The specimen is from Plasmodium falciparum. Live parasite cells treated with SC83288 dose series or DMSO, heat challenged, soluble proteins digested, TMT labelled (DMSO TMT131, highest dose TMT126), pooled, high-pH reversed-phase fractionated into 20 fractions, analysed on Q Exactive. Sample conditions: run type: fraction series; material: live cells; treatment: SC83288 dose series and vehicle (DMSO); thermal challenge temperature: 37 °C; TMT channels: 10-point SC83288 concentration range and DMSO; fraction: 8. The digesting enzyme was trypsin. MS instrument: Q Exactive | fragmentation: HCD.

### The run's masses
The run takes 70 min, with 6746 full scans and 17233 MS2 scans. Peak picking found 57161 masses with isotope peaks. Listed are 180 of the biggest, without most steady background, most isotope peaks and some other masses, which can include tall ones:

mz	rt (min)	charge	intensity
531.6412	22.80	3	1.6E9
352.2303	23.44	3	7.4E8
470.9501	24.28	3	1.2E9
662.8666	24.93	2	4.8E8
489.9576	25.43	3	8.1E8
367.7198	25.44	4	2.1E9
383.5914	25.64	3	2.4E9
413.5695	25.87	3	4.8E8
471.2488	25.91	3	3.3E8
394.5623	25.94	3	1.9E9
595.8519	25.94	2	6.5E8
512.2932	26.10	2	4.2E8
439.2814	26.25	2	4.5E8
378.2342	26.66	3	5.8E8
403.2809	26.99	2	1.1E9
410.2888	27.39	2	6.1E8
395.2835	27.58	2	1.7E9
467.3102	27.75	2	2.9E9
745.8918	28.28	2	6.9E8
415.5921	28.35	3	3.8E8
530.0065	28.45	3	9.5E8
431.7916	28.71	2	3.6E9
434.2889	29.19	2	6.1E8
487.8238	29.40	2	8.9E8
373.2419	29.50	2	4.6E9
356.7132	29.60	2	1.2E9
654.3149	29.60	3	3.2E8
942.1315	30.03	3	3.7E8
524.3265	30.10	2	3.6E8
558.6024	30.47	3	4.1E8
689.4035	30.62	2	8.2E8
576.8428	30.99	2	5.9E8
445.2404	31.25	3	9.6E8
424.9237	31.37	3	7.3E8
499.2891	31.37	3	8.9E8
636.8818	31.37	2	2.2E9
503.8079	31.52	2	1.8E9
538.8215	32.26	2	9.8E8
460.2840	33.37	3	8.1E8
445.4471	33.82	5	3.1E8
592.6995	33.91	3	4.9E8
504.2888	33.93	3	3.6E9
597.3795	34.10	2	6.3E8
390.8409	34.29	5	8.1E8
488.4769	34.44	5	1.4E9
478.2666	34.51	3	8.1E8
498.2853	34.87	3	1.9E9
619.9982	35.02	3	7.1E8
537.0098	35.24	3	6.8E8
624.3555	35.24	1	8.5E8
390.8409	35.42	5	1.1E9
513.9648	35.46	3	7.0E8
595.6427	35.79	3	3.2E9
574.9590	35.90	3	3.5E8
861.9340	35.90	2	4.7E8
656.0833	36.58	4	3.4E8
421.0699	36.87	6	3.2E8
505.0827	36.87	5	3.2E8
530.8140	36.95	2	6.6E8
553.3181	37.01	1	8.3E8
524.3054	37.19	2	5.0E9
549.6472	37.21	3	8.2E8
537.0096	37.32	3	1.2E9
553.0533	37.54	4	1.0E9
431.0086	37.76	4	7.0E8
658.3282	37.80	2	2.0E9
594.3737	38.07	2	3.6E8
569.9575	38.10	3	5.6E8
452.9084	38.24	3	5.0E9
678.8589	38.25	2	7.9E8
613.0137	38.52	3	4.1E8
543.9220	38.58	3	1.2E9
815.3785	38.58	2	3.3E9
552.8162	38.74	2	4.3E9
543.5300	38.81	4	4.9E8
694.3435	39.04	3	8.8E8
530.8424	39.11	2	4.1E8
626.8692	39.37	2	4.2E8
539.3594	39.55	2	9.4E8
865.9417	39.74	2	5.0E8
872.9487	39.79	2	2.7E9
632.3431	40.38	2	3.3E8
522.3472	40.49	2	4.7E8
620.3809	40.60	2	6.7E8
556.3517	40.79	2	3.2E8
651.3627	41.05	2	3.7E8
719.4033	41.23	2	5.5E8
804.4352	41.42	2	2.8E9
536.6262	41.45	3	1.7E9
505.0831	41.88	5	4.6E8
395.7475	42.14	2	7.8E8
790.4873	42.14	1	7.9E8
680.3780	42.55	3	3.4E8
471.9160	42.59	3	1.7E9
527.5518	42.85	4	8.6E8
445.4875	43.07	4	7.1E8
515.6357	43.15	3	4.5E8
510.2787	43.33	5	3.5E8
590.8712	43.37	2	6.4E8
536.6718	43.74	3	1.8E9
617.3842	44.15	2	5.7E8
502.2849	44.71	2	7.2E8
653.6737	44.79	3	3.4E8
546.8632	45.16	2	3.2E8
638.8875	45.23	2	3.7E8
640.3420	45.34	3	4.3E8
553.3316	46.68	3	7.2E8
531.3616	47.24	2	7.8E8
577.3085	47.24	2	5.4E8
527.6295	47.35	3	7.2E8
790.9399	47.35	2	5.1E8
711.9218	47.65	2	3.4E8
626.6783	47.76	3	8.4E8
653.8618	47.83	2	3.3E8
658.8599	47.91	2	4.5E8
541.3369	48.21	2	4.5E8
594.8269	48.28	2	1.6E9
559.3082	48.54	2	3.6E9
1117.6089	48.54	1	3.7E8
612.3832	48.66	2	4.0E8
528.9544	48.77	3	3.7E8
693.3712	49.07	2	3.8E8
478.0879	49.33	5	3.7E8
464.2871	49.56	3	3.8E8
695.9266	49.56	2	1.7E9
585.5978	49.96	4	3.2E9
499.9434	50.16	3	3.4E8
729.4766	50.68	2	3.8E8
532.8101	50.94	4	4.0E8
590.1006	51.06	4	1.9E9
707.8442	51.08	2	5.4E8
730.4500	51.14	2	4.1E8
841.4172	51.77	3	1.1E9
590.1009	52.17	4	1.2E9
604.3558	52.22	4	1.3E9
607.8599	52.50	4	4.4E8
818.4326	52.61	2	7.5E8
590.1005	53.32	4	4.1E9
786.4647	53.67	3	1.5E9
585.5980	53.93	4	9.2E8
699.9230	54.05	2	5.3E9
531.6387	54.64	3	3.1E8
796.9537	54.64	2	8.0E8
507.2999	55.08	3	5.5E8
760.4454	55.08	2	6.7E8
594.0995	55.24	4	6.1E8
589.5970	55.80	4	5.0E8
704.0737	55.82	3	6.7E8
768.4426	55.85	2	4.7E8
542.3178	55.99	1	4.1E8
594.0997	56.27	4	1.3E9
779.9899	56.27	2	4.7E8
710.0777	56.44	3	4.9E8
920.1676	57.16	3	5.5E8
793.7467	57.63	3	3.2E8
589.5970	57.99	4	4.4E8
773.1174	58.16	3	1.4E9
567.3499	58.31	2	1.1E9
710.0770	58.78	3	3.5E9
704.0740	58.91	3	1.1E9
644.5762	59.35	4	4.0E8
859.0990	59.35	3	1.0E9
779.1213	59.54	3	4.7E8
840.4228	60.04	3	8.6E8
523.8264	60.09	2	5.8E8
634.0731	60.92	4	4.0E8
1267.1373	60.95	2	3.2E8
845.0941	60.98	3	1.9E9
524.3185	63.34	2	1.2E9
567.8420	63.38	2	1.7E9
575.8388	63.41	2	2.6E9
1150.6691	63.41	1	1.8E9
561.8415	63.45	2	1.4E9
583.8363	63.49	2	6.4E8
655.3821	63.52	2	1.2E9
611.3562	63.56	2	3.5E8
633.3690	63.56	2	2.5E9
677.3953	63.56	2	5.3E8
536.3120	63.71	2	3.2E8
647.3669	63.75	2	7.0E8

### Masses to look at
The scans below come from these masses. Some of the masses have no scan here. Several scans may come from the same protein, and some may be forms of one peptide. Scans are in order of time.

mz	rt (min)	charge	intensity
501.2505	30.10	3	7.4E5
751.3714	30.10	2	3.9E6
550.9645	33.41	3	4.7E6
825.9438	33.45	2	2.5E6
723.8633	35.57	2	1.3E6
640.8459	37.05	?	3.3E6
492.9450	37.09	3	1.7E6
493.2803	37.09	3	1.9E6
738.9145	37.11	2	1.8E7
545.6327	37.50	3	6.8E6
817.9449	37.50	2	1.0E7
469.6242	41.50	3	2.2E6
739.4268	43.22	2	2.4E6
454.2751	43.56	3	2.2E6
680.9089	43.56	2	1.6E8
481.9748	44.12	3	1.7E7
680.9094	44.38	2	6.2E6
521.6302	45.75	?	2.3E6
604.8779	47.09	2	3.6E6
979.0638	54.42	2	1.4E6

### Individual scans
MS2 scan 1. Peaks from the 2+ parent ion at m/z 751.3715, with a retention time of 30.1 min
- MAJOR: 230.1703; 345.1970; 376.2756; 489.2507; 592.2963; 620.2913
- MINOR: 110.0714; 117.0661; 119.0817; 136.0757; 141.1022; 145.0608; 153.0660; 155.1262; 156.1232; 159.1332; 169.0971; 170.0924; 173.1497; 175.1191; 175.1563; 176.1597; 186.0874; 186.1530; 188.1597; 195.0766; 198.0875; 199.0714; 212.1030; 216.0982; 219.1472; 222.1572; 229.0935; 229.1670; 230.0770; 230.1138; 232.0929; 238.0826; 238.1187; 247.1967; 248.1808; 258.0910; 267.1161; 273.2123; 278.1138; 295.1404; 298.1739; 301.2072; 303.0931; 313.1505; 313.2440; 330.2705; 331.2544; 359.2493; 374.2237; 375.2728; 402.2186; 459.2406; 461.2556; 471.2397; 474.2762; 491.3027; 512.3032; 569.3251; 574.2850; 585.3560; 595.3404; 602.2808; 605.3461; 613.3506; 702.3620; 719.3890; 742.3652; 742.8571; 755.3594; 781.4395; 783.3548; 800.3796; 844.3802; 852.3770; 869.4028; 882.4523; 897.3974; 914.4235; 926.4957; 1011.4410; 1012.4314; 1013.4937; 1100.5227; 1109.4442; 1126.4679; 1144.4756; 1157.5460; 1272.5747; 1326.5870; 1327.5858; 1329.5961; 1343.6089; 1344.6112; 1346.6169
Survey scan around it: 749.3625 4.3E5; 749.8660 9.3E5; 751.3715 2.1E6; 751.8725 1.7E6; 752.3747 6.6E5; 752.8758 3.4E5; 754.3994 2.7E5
Best hit: [TMT6plex]-N[Deamidated]GSMYNNDK[TMT6plex]
Match confidence: high, 99%
Fragment matches: 117.0661: int. GS-CO | 136.0757: Y immonium | 145.0608: int. GS | 229.0935: int. NN | 230.0770: int. ND | 230.1703: intact tag | 278.1138: int. YN | 345.1970: b1 | 359.2493: y1-NH3 | 374.2237: a2 | 376.2756: y1 | 402.2186: b2 | 461.2556: a3 | 471.2397: b3-H2O | 474.2762: y2-NH3 | 489.2507: b3 | 491.3027: y2 | 592.2963: a4 | 602.2808: b4-H2O | 605.3461: y3 | 620.2913: b4 | 702.3620: y4-NH3 | 719.3890: y4 | 742.3652: prec-H2O^2 | 742.8571: prec-NH3^2 | 755.3594: a5 | 783.3548: b5 | 869.4028: a6 | 882.4523: y5 | 897.3974: b6 | 1011.4410: b7 | 1013.4937: y6 | 1100.5227: y7 | 1109.4442: b8-NH3 | 1126.4679: b8 | 1157.5460: y8

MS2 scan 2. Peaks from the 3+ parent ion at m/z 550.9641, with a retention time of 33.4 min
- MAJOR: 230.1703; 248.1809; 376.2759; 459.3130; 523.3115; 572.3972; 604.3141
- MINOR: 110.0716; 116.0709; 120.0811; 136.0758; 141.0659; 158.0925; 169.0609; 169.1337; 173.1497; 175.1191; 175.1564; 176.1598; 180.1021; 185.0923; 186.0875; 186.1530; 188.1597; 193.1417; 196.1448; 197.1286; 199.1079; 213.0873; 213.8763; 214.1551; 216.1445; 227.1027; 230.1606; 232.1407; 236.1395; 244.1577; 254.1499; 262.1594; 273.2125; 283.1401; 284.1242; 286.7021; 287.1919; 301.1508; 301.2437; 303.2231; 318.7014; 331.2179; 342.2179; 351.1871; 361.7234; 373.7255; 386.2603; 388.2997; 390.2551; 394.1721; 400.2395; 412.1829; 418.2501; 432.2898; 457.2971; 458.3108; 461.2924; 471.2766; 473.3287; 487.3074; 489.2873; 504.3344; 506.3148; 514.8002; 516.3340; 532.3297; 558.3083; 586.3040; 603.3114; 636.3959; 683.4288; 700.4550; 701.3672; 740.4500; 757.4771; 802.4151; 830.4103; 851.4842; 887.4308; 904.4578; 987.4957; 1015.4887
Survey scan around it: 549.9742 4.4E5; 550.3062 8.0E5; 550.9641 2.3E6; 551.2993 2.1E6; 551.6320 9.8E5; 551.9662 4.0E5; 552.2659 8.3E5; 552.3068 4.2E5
Best hit: [TMT6plex]-TSADPEGQIM[Oxidation]K[TMT6plex]
Match confidence: high, 99%
Fragment matches: 158.0925: int. GQ-CO | 185.0923: int. DP-CO | 186.0875: int. GQ | 199.1079: int. PE-CO | 213.0873: int. DP | 227.1027: int. PE | 230.1606: y2-CH4SO^2 | 230.1703: intact tag | 262.1594: y2^2 | 284.1242: int. ADP | 286.7021: y3-CH4SO^2 | 303.2231: a1 | 318.7014: y3^2 | 331.2179: b1 | 376.2759: y1 | 390.2551: a2 | 400.2395: b2-H2O | 412.1829: int. PEGQ | 418.2501: b2 | 459.3130: y2-CH4SO | 461.2924: a3 | 471.2766: b3-H2O | 489.2873: b3 | 523.3115: y2 | 572.3972: y3-CH4SO | 586.3040: b4-H2O | 604.3141: b4 | 636.3959: y3 | 700.4550: y4-CH4SO | 701.3672: b5 | 757.4771: y5-CH4SO | 802.4151: a6 | 830.4103: b6 | 887.4308: b7 | 987.4957: a8 | 1015.4887: b8

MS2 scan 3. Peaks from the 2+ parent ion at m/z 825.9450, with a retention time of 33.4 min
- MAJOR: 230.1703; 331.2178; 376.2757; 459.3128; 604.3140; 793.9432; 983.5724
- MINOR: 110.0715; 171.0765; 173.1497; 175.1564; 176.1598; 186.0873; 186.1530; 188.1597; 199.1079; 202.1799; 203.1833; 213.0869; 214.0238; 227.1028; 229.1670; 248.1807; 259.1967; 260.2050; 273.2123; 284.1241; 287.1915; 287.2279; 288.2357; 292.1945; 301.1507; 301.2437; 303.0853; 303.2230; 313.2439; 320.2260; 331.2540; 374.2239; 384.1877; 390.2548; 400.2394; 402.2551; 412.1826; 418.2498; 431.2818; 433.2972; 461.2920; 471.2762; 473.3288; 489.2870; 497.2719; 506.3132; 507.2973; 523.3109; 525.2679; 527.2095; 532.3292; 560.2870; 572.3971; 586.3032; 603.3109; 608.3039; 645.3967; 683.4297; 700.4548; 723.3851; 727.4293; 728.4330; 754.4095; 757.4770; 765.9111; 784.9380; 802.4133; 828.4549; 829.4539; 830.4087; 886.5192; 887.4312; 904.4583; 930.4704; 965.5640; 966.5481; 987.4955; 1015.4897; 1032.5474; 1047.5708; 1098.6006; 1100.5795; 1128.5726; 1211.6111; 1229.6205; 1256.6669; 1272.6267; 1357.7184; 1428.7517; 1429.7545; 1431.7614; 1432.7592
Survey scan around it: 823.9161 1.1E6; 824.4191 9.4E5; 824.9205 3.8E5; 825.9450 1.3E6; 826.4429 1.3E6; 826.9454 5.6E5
The same neutral mass as scan 2, at another charge and at about the same time. Recurring here: scan 2's b2, b3, b4, b6, b7, b8, y1 and y2.
Best hit: [TMT6plex]-TSADPEGQIM[Oxidation]K[TMT6plex]
Match confidence: high, 99%
Fragment matches: 230.1703: intact tag | 284.1241: int. ADP | 303.2230: a1 | 331.2178: b1 | 376.2757: y1 | 390.2548: a2 | 400.2394: b2-H2O | 412.1826: int. PEGQ | 418.2498: b2 | 459.3128: y2-CH4SO | 461.2920: a3 | 471.2762: b3-H2O | 489.2870: b3 | 523.3109: y2 | 525.2679: int. PEGQI | 572.3971: y3-CH4SO | 586.3032: b4-H2O | 604.3140: b4 | 700.4548: y4-CH4SO | 757.4770: y5-CH4SO | 793.9432: prec-CH4SO^2 | 802.4133: a6 | 830.4087: b6 | 886.5192: y6-CH4SO | 887.4312: b7 | 983.5724: y7-CH4SO | 987.4955: a8 | 1015.4897: b8 | 1047.5708: y7 | 1098.6006: y8-CH4SO | 1100.5795: a9 | 1128.5726: b9 | 1211.6111: b10-CH4SO | 1256.6669: y10-CH4SO

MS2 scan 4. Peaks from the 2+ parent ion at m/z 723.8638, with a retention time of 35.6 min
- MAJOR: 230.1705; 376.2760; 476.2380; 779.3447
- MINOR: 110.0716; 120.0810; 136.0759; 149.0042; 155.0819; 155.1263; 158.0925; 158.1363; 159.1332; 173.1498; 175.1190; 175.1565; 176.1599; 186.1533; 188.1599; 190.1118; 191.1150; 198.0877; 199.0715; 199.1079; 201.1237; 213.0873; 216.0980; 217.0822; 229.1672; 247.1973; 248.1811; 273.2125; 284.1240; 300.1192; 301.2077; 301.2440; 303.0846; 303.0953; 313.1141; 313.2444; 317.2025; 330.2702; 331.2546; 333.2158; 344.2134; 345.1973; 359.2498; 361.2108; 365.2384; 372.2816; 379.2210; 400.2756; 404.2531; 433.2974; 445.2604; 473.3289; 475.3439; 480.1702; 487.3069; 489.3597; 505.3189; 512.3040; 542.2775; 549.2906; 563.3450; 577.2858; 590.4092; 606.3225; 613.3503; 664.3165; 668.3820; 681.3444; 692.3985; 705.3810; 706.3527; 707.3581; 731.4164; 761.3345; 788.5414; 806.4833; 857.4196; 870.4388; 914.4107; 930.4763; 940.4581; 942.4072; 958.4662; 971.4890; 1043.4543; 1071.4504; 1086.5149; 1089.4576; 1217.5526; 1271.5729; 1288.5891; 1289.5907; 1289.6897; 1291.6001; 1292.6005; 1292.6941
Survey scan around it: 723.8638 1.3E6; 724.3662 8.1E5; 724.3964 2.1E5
Best hit: [TMT6plex]-MN[Deamidated]TSDYEK[TMT6plex]
Match confidence: high, 99%
Fragment matches: 136.0759: Y immonium | 230.1705: intact tag | 333.2158: a1 | 359.2498: y1-NH3 | 361.2108: b1 | 376.2760: y1 | 476.2380: b2 | 487.3069: y2-H2O | 505.3189: y2 | 549.2906: a3 | 577.2858: b3 | 664.3165: b4 | 668.3820: y3 | 761.3345: b5-H2O | 779.3447: b5 | 870.4388: y5 | 914.4107: a6 | 942.4072: b6 | 971.4890: y6 | 1043.4543: a7 | 1071.4504: b7 | 1086.5149: y7

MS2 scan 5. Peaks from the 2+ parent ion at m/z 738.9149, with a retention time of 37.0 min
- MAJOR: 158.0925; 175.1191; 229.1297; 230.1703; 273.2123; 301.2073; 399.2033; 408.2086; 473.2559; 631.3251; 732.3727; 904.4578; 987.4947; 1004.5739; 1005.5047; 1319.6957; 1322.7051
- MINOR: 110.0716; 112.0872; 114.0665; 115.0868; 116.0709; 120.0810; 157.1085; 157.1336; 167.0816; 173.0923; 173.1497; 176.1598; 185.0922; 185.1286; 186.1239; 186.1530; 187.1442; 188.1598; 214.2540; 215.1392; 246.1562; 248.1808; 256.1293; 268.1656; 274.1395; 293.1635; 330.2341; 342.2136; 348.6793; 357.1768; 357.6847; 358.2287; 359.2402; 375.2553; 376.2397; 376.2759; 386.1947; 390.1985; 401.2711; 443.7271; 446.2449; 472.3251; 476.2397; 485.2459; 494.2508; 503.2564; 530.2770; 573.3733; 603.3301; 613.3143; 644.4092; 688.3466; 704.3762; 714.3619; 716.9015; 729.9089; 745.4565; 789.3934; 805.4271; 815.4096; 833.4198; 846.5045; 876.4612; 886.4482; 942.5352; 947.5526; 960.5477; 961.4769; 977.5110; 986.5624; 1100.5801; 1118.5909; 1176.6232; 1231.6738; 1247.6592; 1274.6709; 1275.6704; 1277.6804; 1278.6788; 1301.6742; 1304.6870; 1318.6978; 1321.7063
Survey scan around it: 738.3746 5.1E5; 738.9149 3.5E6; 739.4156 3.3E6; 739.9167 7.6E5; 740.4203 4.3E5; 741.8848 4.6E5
Best hit: [TMT6plex]-AGDGTTTATILAR
Match confidence: high, 99%
Fragment matches: 112.0872: R-NH3 immonium | 157.1085: y1-H2O | 157.1336: int. LA-CO | 158.0925: y1-NH3 | 173.0923: int. TA | 175.1191: y1 | 185.1286: int. LA | 187.1442: int. TI-CO | 215.1392: int. TI | 229.1297: y2-NH3 | 230.1703: intact tag | 246.1562: y2 | 256.1293: int. TTA-H2O | 273.2123: a1 | 274.1395: int. TTA | 301.2073: b1 | 330.2341: a2 | 342.2136: y3-NH3 | 358.2287: b2 | 359.2402: y3 | 472.3251: y4 | 473.2559: b3 | 530.2770: b4 | 573.3733: y5 | 603.3301: a5 | 613.3143: b5-H2O | 631.3251: b5 | 644.4092: y6 | 704.3762: a6 | 714.3619: b6-H2O | 729.9089: prec-H2O^2 | 732.3727: b6 | 745.4565: y7 | 805.4271: a7 | 815.4096: b7-H2O | 833.4198: b7 | 846.5045: y8 | 876.4612: a8 | 886.4482: b8-H2O | 904.4578: b8 | 947.5526: y9 | 977.5110: a9 | 986.5624: y10-H2O | 987.4947: b9-H2O | 1004.5739: y10 | 1005.5047: b9 | 1100.5801: b10-H2O | 1118.5909: b10 | 1176.6232: y12 | 1231.6738: b11

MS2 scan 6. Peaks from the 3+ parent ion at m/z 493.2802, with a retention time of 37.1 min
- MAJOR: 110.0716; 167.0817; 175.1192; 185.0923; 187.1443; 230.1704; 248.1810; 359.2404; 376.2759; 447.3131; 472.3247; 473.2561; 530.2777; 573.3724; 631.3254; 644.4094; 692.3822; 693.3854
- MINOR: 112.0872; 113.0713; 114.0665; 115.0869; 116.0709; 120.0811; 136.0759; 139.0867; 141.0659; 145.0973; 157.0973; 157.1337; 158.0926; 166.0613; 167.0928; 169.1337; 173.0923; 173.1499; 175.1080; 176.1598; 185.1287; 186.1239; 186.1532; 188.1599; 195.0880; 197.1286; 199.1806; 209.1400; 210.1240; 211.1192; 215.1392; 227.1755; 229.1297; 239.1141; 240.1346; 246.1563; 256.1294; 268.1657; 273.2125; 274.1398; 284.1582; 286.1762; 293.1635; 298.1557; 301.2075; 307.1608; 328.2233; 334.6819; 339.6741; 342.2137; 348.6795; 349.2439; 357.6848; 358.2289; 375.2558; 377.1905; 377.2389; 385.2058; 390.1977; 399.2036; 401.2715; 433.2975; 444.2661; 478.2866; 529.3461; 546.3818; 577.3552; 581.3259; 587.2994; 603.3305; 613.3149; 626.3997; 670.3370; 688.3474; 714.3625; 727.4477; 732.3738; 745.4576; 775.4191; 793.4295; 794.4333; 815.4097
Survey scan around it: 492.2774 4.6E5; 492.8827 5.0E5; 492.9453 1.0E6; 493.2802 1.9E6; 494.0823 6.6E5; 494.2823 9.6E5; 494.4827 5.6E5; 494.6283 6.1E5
Best hit: [TMT6plex]-AGDGTTTATILAR as its M+1 isotope
Match confidence: high, 99%
Fragment matches: 112.0872: R-NH3 immonium | 158.0926: y1-NH3 | 175.1192: y1 | 229.1297: y2-NH3 | 230.1704: intact tag | 246.1563: y2 | 256.1294: int. TTA-H2O | 268.1657: int. ATI-H2O | 273.2125: a1 | 274.1398: int. TTA | 286.1762: int. ATI | 301.2075: b1 | 328.2233: int. TIL | 342.2137: y3-NH3 | 358.2289: b2 | 359.2404: y3 | 472.3247: y4 | 473.2561: b3 | 530.2777: b4 | 573.3724: y5 | 603.3305: a5 | 613.3149: b5-H2O | 626.3997: y6-H2O | 631.3254: b5 | 644.4094: y6 | 714.3625: b6-H2O | 727.4477: y7-H2O | 732.3738: b6 | 745.4576: y7 | 815.4097: b7-H2O

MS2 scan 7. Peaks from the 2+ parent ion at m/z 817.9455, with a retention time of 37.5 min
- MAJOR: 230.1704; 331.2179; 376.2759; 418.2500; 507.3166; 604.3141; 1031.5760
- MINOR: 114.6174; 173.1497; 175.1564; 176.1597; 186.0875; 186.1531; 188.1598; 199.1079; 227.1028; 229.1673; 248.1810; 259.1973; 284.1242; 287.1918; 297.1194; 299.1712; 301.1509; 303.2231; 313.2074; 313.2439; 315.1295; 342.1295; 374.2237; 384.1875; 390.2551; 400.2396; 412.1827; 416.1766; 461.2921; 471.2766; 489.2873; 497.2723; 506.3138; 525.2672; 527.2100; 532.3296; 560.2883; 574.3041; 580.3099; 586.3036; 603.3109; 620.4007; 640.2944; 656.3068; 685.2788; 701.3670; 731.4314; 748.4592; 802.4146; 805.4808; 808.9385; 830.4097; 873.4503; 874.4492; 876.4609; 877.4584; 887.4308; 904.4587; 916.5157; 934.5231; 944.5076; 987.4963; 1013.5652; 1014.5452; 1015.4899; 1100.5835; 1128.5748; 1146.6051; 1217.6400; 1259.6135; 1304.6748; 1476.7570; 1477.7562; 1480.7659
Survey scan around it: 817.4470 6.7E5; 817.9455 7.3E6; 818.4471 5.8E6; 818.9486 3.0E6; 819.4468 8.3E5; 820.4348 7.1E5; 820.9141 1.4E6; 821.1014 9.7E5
Against scan 2, the neutral mass is about 15.99 Da lighter. Recurring here: that scan's b2, b3, b4, b5, b6, b7, b8 and y1. Shifted by that mass: scan 2's y2 to 507.3166, y3 to 620.4007.
Best hit: [TMT6plex]-TSADPEGQIMK[TMT6plex]
Match confidence: high, 99%
Fragment matches: 186.0875: int. GQ | 199.1079: int. PE-CO | 227.1028: int. PE | 230.1704: intact tag | 284.1242: int. ADP | 297.1194: int. EGQ-H2O | 299.1712: int. GQI | 303.2231: a1 | 315.1295: int. EGQ | 331.2179: b1 | 342.1295: int. DPE | 376.2759: y1 | 390.2551: a2 | 400.2396: b2-H2O | 412.1827: int. PEGQ | 418.2500: b2 | 461.2921: a3 | 471.2766: b3-H2O | 489.2873: b3 | 507.3166: y2 | 525.2672: int. PEGQI | 586.3036: b4-H2O | 604.3141: b4 | 620.4007: y3 | 656.3068: int. PEGQIM | 701.3670: b5 | 731.4314: y4-NH3 | 748.4592: y4 | 802.4146: a6 | 805.4808: y5 | 808.9385: prec-H2O^2 | 830.4097: b6 | 887.4308: b7 | 916.5157: y6-H2O | 934.5231: y6 | 987.4963: a8 | 1013.5652: y7-H2O | 1014.5452: y7-NH3 | 1015.4899: b8 | 1031.5760: y7 | 1100.5835: a9 | 1128.5748: b9 | 1146.6051: y8 | 1217.6400: y9 | 1259.6135: b10 | 1304.6748: y10

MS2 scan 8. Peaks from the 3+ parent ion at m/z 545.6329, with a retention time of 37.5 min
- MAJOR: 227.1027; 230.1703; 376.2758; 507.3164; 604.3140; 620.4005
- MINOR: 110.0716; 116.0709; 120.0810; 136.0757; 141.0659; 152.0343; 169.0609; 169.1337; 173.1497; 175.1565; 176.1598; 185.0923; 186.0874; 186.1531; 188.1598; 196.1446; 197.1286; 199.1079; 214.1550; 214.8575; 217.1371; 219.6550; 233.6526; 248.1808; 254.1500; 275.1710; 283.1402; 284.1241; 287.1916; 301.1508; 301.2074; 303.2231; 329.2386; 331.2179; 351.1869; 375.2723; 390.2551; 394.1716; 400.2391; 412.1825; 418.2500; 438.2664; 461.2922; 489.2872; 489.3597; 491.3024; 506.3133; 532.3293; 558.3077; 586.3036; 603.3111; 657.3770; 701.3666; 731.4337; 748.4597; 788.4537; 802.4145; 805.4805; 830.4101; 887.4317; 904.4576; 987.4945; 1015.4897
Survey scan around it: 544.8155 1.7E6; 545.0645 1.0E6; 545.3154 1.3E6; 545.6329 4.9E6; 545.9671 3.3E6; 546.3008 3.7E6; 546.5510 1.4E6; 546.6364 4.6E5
Same neutral mass as scan 7, at another charge and at about the same time. The peaks in common include that scan's b6, b7, b8, y1, y2, y3, y4 and y5.
Best hit: [TMT6plex]-TSADPEGQIMK[TMT6plex]
Match confidence: high, 99%
Fragment matches: 186.0874: int. GQ | 199.1079: int. PE-CO | 227.1027: int. PE | 230.1703: intact tag | 284.1241: int. ADP | 303.2231: a1 | 331.2179: b1 | 376.2758: y1 | 390.2551: a2 | 400.2391: b2-H2O | 412.1825: int. PEGQ | 418.2500: b2 | 461.2922: a3 | 489.2872: b3 | 507.3164: y2 | 586.3036: b4-H2O | 604.3140: b4 | 620.4005: y3 | 701.3666: b5 | 731.4337: y4-NH3 | 748.4597: y4 | 788.4537: y5-NH3 | 802.4145: a6 | 805.4805: y5 | 830.4101: b6 | 887.4317: b7 | 987.4945: a8 | 1015.4897: b8

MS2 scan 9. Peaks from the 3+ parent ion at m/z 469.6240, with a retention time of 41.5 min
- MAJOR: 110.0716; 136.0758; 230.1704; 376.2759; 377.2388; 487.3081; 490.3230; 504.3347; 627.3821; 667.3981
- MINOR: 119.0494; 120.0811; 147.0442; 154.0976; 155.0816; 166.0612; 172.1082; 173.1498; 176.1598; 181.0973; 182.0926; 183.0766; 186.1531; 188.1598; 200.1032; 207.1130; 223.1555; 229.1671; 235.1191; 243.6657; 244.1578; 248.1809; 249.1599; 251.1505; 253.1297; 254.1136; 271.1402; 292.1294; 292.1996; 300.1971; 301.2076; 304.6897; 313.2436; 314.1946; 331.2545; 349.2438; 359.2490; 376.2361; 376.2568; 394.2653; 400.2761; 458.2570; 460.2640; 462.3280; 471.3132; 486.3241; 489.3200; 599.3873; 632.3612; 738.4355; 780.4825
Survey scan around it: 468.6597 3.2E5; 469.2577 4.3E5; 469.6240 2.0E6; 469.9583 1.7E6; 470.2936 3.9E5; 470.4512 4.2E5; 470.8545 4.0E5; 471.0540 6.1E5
Best hit: [TMT6plex]-FLHIYQK[TMT6plex]
Match confidence: high, 99%
Fragment matches: 110.0716: H immonium | 120.0811: F immonium | 136.0758: Y immonium | 223.1555: int. LH-CO | 230.1704: intact tag | 244.1578: y2-NH3^2 | 251.1505: int. LH | 292.1294: int. YQ | 314.1946: b3^2 | 349.2438: a1 | 359.2490: y1-NH3 | 376.2759: y1 | 377.2388: b1 | 462.3280: a2 | 486.3241: y2-H2O | 487.3081: y2-NH3 | 490.3230: b2 | 504.3347: y2 | 599.3873: a3 | 627.3821: b3 | 667.3981: y3 | 780.4825: y4

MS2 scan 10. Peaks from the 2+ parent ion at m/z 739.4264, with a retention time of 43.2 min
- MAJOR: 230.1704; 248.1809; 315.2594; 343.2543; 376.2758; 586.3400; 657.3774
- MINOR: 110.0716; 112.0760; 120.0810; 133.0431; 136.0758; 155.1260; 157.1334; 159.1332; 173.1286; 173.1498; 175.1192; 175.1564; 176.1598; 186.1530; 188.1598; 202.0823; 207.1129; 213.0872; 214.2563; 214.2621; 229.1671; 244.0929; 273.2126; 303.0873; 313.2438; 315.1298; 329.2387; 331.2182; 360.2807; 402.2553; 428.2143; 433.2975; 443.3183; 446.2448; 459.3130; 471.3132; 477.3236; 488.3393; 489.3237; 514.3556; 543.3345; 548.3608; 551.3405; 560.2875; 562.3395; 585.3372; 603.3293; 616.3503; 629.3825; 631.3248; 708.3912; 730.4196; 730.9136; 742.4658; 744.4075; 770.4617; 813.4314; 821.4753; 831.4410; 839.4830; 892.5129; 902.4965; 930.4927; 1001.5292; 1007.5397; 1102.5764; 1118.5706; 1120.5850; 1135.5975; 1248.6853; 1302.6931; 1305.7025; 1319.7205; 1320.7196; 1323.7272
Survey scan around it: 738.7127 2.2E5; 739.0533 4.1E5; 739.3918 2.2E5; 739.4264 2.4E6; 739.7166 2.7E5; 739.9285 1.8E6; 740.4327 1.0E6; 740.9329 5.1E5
Best hit: [TMT6plex]-IQDALC[Carbamidomethyl]ATK[TMT6plex]
Match confidence: high, 99%
Fragment matches: 133.0431: C(cam) immonium | 230.1704: intact tag | 244.0929: int. QD | 315.1298: int. QDA | 315.2594: a1 | 343.2543: b1 | 376.2758: y1 | 428.2143: int. QDAL | 443.3183: a2 | 459.3130: y2-H2O | 471.3132: b2 | 477.3236: y2 | 548.3608: y3 | 586.3400: b3 | 629.3825: a4 | 657.3774: b4 | 708.3912: y4 | 730.4196: prec-H2O^2 | 730.9136: prec-NH3^2 | 742.4658: a5 | 770.4617: b5 | 821.4753: y5 | 892.5129: y6 | 902.4965: a6 | 930.4927: b6 | 1001.5292: b7 | 1007.5397: y7 | 1102.5764: b8 | 1118.5706: y8-NH3 | 1135.5975: y8

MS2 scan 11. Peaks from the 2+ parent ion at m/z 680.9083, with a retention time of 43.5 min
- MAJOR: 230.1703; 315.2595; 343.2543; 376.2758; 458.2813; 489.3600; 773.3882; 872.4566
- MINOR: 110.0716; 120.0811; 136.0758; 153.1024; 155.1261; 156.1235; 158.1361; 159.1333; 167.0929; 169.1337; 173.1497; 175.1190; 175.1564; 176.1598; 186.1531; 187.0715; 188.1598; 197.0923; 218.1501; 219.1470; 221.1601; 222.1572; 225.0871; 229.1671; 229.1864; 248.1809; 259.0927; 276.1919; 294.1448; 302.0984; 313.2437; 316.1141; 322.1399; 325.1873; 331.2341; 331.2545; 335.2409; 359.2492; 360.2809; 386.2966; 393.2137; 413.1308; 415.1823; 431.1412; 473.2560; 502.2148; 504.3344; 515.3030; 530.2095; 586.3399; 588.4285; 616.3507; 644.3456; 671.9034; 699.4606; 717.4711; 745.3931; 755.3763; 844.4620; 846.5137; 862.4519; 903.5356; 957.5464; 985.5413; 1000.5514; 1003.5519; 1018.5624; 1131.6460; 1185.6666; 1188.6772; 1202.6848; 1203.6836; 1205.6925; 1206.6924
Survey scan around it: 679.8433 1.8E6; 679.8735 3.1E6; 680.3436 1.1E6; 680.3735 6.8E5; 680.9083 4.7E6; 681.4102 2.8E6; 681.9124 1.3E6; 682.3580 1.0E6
Best hit: [TMT6plex]-IDGEEVLK[TMT6plex]
Match confidence: high, 99%
Fragment matches: 187.0715: int. GE | 230.1703: intact tag | 259.0927: int. EE | 302.0984: int. DGE | 315.2595: a1 | 316.1141: int. GEE | 343.2543: b1 | 359.2492: y1-NH3 | 376.2758: y1 | 415.1823: int. GEEV | 431.1412: int. DGEE | 458.2813: b2 | 489.3600: y2 | 515.3030: b3 | 588.4285: y3 | 616.3507: a4 | 644.3456: b4 | 671.9034: prec-H2O^2 | 699.4606: y4-H2O | 717.4711: y4 | 745.3931: a5 | 755.3763: b5-H2O | 773.3882: b5 | 844.4620: a6 | 846.5137: y5 | 872.4566: b6 | 903.5356: y6 | 957.5464: a7 | 985.5413: b7 | 1000.5514: y7-H2O | 1018.5624: y7

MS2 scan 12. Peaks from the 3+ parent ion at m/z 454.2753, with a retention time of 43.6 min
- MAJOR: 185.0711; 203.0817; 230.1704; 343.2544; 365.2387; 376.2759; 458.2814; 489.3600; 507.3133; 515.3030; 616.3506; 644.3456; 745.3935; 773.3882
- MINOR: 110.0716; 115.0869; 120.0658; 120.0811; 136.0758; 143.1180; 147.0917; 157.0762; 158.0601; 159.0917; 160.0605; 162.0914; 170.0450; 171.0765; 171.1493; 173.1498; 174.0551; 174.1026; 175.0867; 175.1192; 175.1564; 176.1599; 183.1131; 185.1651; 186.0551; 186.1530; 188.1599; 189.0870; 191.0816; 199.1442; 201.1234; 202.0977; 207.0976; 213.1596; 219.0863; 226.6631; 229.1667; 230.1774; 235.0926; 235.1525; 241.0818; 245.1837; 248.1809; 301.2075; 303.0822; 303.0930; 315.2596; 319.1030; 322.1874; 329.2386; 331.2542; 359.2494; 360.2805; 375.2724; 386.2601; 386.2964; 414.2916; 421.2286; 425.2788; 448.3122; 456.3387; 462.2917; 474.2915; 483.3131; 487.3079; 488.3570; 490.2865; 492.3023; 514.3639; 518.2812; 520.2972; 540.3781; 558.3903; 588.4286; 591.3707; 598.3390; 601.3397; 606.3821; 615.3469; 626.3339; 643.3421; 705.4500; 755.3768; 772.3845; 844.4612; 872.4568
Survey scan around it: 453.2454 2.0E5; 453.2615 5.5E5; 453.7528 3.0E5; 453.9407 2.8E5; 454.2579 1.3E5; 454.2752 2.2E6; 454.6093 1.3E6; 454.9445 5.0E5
Same neutral mass as scan 11, at another charge and at about the same time. The peaks in common include scan 11's b2, b3, b4, b5, b6, y1, y2 and y3.
Best hit: [TMT6plex]-IDGEEVLK[TMT6plex]
Match confidence: high, 99%
Fragment matches: 185.1651: int. VL-CO | 213.1596: int. VL | 230.1704: intact tag | 245.1837: y2^2 | 315.2596: a1 | 343.2544: b1 | 359.2494: y1-NH3 | 376.2759: y1 | 458.2814: b2 | 487.3079: a3 | 489.3600: y2 | 515.3030: b3 | 588.4286: y3 | 616.3506: a4 | 626.3339: b4-H2O | 644.3456: b4 | 745.3935: a5 | 755.3768: b5-H2O | 773.3882: b5 | 844.4612: a6 | 872.4568: b6

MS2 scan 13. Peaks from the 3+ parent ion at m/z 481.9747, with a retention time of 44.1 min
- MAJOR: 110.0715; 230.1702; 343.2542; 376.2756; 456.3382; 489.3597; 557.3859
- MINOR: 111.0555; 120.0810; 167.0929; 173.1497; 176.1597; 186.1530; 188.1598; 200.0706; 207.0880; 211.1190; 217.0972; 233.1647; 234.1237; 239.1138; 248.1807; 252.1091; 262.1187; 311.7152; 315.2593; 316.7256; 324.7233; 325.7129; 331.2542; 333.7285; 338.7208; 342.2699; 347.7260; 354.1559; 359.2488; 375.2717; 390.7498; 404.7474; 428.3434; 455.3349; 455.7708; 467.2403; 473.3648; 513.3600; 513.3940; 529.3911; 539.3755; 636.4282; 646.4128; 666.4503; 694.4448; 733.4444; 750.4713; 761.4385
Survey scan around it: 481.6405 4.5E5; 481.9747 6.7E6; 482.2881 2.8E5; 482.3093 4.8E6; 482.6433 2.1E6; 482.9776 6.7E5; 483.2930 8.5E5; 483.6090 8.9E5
Best hit: [TMT6plex]-LLTHNFLK[TMT6plex]
Match confidence: high, 99%
Fragment matches: 110.0715: H immonium | 120.0810: F immonium | 211.1190: int. TH-CO | 230.1702: intact tag | 234.1237: int. NF-CO | 239.1138: int. TH | 252.1091: int. HN | 262.1187: int. NF | 315.2593: a1 | 338.7208: b4-H2O^2 | 343.2542: b1 | 347.7260: b4^2 | 359.2488: y1-NH3 | 376.2756: y1 | 404.7474: b5^2 | 428.3434: a2 | 456.3382: b2 | 489.3597: y2 | 529.3911: a3 | 539.3755: b3-H2O | 557.3859: b3 | 636.4282: y3 | 666.4503: a4 | 694.4448: b4 | 733.4444: y4-NH3 | 750.4713: y4

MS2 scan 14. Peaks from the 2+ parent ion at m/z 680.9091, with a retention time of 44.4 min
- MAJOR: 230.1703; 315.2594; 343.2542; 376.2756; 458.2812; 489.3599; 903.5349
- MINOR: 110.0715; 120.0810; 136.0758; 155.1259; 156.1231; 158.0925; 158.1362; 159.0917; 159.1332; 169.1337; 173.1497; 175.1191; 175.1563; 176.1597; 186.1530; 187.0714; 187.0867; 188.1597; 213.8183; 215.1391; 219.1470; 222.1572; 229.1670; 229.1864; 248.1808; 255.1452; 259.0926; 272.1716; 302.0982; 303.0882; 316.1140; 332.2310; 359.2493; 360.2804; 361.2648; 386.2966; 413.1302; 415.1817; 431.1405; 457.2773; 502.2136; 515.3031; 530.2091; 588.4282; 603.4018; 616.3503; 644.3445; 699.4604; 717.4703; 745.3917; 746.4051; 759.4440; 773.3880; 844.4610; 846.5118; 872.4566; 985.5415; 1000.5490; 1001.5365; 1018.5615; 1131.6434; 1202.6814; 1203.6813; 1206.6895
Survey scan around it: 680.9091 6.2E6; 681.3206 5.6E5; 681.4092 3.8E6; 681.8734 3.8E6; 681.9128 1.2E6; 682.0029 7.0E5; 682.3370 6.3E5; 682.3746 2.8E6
Same neutral mass as scan 12, in a different charge state. Shared peaks include scan 12's b2, b3, b4, b5, b6, y1, y2 and y3.
Best hit: [TMT6plex]-IDGEEVLK[TMT6plex]
Match confidence: high, 99%
Fragment matches: 187.0714: int. GE | 230.1703: intact tag | 259.0926: int. EE | 302.0982: int. DGE | 315.2594: a1 | 316.1140: int. GEE | 343.2542: b1 | 359.2493: y1-NH3 | 376.2756: y1 | 415.1817: int. GEEV | 431.1405: int. DGEE | 458.2812: b2 | 489.3599: y2 | 515.3031: b3 | 588.4282: y3 | 616.3503: a4 | 644.3445: b4 | 699.4604: y4-H2O | 717.4703: y4 | 745.3917: a5 | 773.3880: b5 | 844.4610: a6 | 846.5118: y5 | 872.4566: b6 | 903.5349: y6 | 985.5415: b7 | 1000.5490: y7-H2O | 1001.5365: y7-NH3 | 1018.5615: y7

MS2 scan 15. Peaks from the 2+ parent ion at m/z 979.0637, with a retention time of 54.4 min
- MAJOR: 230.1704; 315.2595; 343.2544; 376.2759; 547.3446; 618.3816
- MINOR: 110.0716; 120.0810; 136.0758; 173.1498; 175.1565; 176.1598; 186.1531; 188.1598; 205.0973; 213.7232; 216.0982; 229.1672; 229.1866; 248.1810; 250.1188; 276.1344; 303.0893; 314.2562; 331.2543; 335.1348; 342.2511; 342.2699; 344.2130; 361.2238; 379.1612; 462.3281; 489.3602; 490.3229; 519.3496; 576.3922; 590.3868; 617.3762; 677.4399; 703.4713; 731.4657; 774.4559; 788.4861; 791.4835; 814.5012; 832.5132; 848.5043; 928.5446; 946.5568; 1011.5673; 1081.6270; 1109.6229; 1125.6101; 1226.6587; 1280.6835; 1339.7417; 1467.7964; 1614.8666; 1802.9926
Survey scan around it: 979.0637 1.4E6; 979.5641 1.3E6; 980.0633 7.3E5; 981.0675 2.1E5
Best hit: [TMT6plex]-IFGAITNYGNTSIK[TMT6plex]
Match confidence: high, 99%
Fragment matches: 120.0810: F immonium | 136.0758: Y immonium | 205.0973: int. FG | 216.0982: int. TN | 230.1704: intact tag | 276.1344: int. FGA | 315.2595: a1 | 335.1348: int. NYG | 343.2544: b1 | 376.2759: y1 | 379.1612: int. TNY | 462.3281: a2 | 489.3602: y2 | 490.3229: b2 | 519.3496: a3 | 547.3446: b3 | 576.3922: y3 | 590.3868: a4 | 618.3816: b4 | 677.4399: y4 | 703.4713: a5 | 731.4657: b5 | 774.4559: y5-NH3 | 791.4835: y5 | 814.5012: b6-H2O | 832.5132: b6 | 848.5043: y6 | 928.5446: b7-H2O | 946.5568: b7 | 1011.5673: y7 | 1081.6270: a8 | 1109.6229: b8 | 1125.6101: y8 | 1226.6587: y9 | 1280.6835: b10 | 1339.7417: y10 | 1467.7964: y12 | 1614.8666: y13

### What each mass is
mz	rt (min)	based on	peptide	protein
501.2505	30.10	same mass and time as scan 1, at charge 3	[TMT6plex]-N[Deamidated]GSMYNNDK[TMT6plex]	MSP6
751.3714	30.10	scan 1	[TMT6plex]-N[Deamidated]GSMYNNDK[TMT6plex]	MSP6
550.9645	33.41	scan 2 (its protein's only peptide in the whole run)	[TMT6plex]-TSADPEGQIM[Oxidation]K[TMT6plex]	GBPH2 (rests on one peptide)
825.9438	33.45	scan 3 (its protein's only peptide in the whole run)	[TMT6plex]-TSADPEGQIM[Oxidation]K[TMT6plex]	GBPH2 (rests on one peptide)
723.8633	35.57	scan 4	[TMT6plex]-MN[Deamidated]TSDYEK[TMT6plex]	Hsp60 (Q27723)
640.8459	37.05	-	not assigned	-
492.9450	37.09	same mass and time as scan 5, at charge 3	[TMT6plex]-AGDGTTTATILAR	Hsp60 (Q27723)
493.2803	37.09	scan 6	[TMT6plex]-AGDGTTTATILAR as its M+1 isotope	Hsp60 (Q27723)
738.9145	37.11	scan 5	[TMT6plex]-AGDGTTTATILAR	Hsp60 (Q27723)
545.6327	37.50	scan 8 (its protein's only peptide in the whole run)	[TMT6plex]-TSADPEGQIMK[TMT6plex]	GBPH2 (rests on one peptide)
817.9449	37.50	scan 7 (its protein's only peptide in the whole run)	[TMT6plex]-TSADPEGQIMK[TMT6plex]	GBPH2 (rests on one peptide)
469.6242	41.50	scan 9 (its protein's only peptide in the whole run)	[TMT6plex]-FLHIYQK[TMT6plex]	Eukaryotic translation initiation factor 3 subunit M (Q8I1Q5) (rests on one peptide)
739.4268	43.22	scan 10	[TMT6plex]-IQDALC[Carbamidomethyl]ATK[TMT6plex]	Hsp60 (Q27723)
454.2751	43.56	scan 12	[TMT6plex]-IDGEEVLK[TMT6plex]	MSP6
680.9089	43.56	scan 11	[TMT6plex]-IDGEEVLK[TMT6plex]	MSP6
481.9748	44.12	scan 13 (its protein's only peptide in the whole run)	[TMT6plex]-LLTHNFLK[TMT6plex]	Multifunctional methyltransferase subunit TRM112, putative (Q8IM19) (rests on one peptide)
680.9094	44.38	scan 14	[TMT6plex]-IDGEEVLK[TMT6plex]	MSP6
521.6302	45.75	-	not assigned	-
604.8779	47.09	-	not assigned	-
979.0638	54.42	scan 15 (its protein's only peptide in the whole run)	[TMT6plex]-IFGAITNYGNTSIK[TMT6plex]	Uncharacterized protein (Q8II11) (rests on one peptide)

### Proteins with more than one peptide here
- Scans 1, 11, 12 and 14: 2 peptides of Merozoite surface protein 6 (MSP6, Q6R1M2). These scans cover residues 38-46 and 71-78 of its 429 residues.
- Scans 4, 5, 6 and 10: 3 peptides of Hsp60 (Q27723). These scans cover residues 114-126, 382-389 and 423-431 of its 577 residues.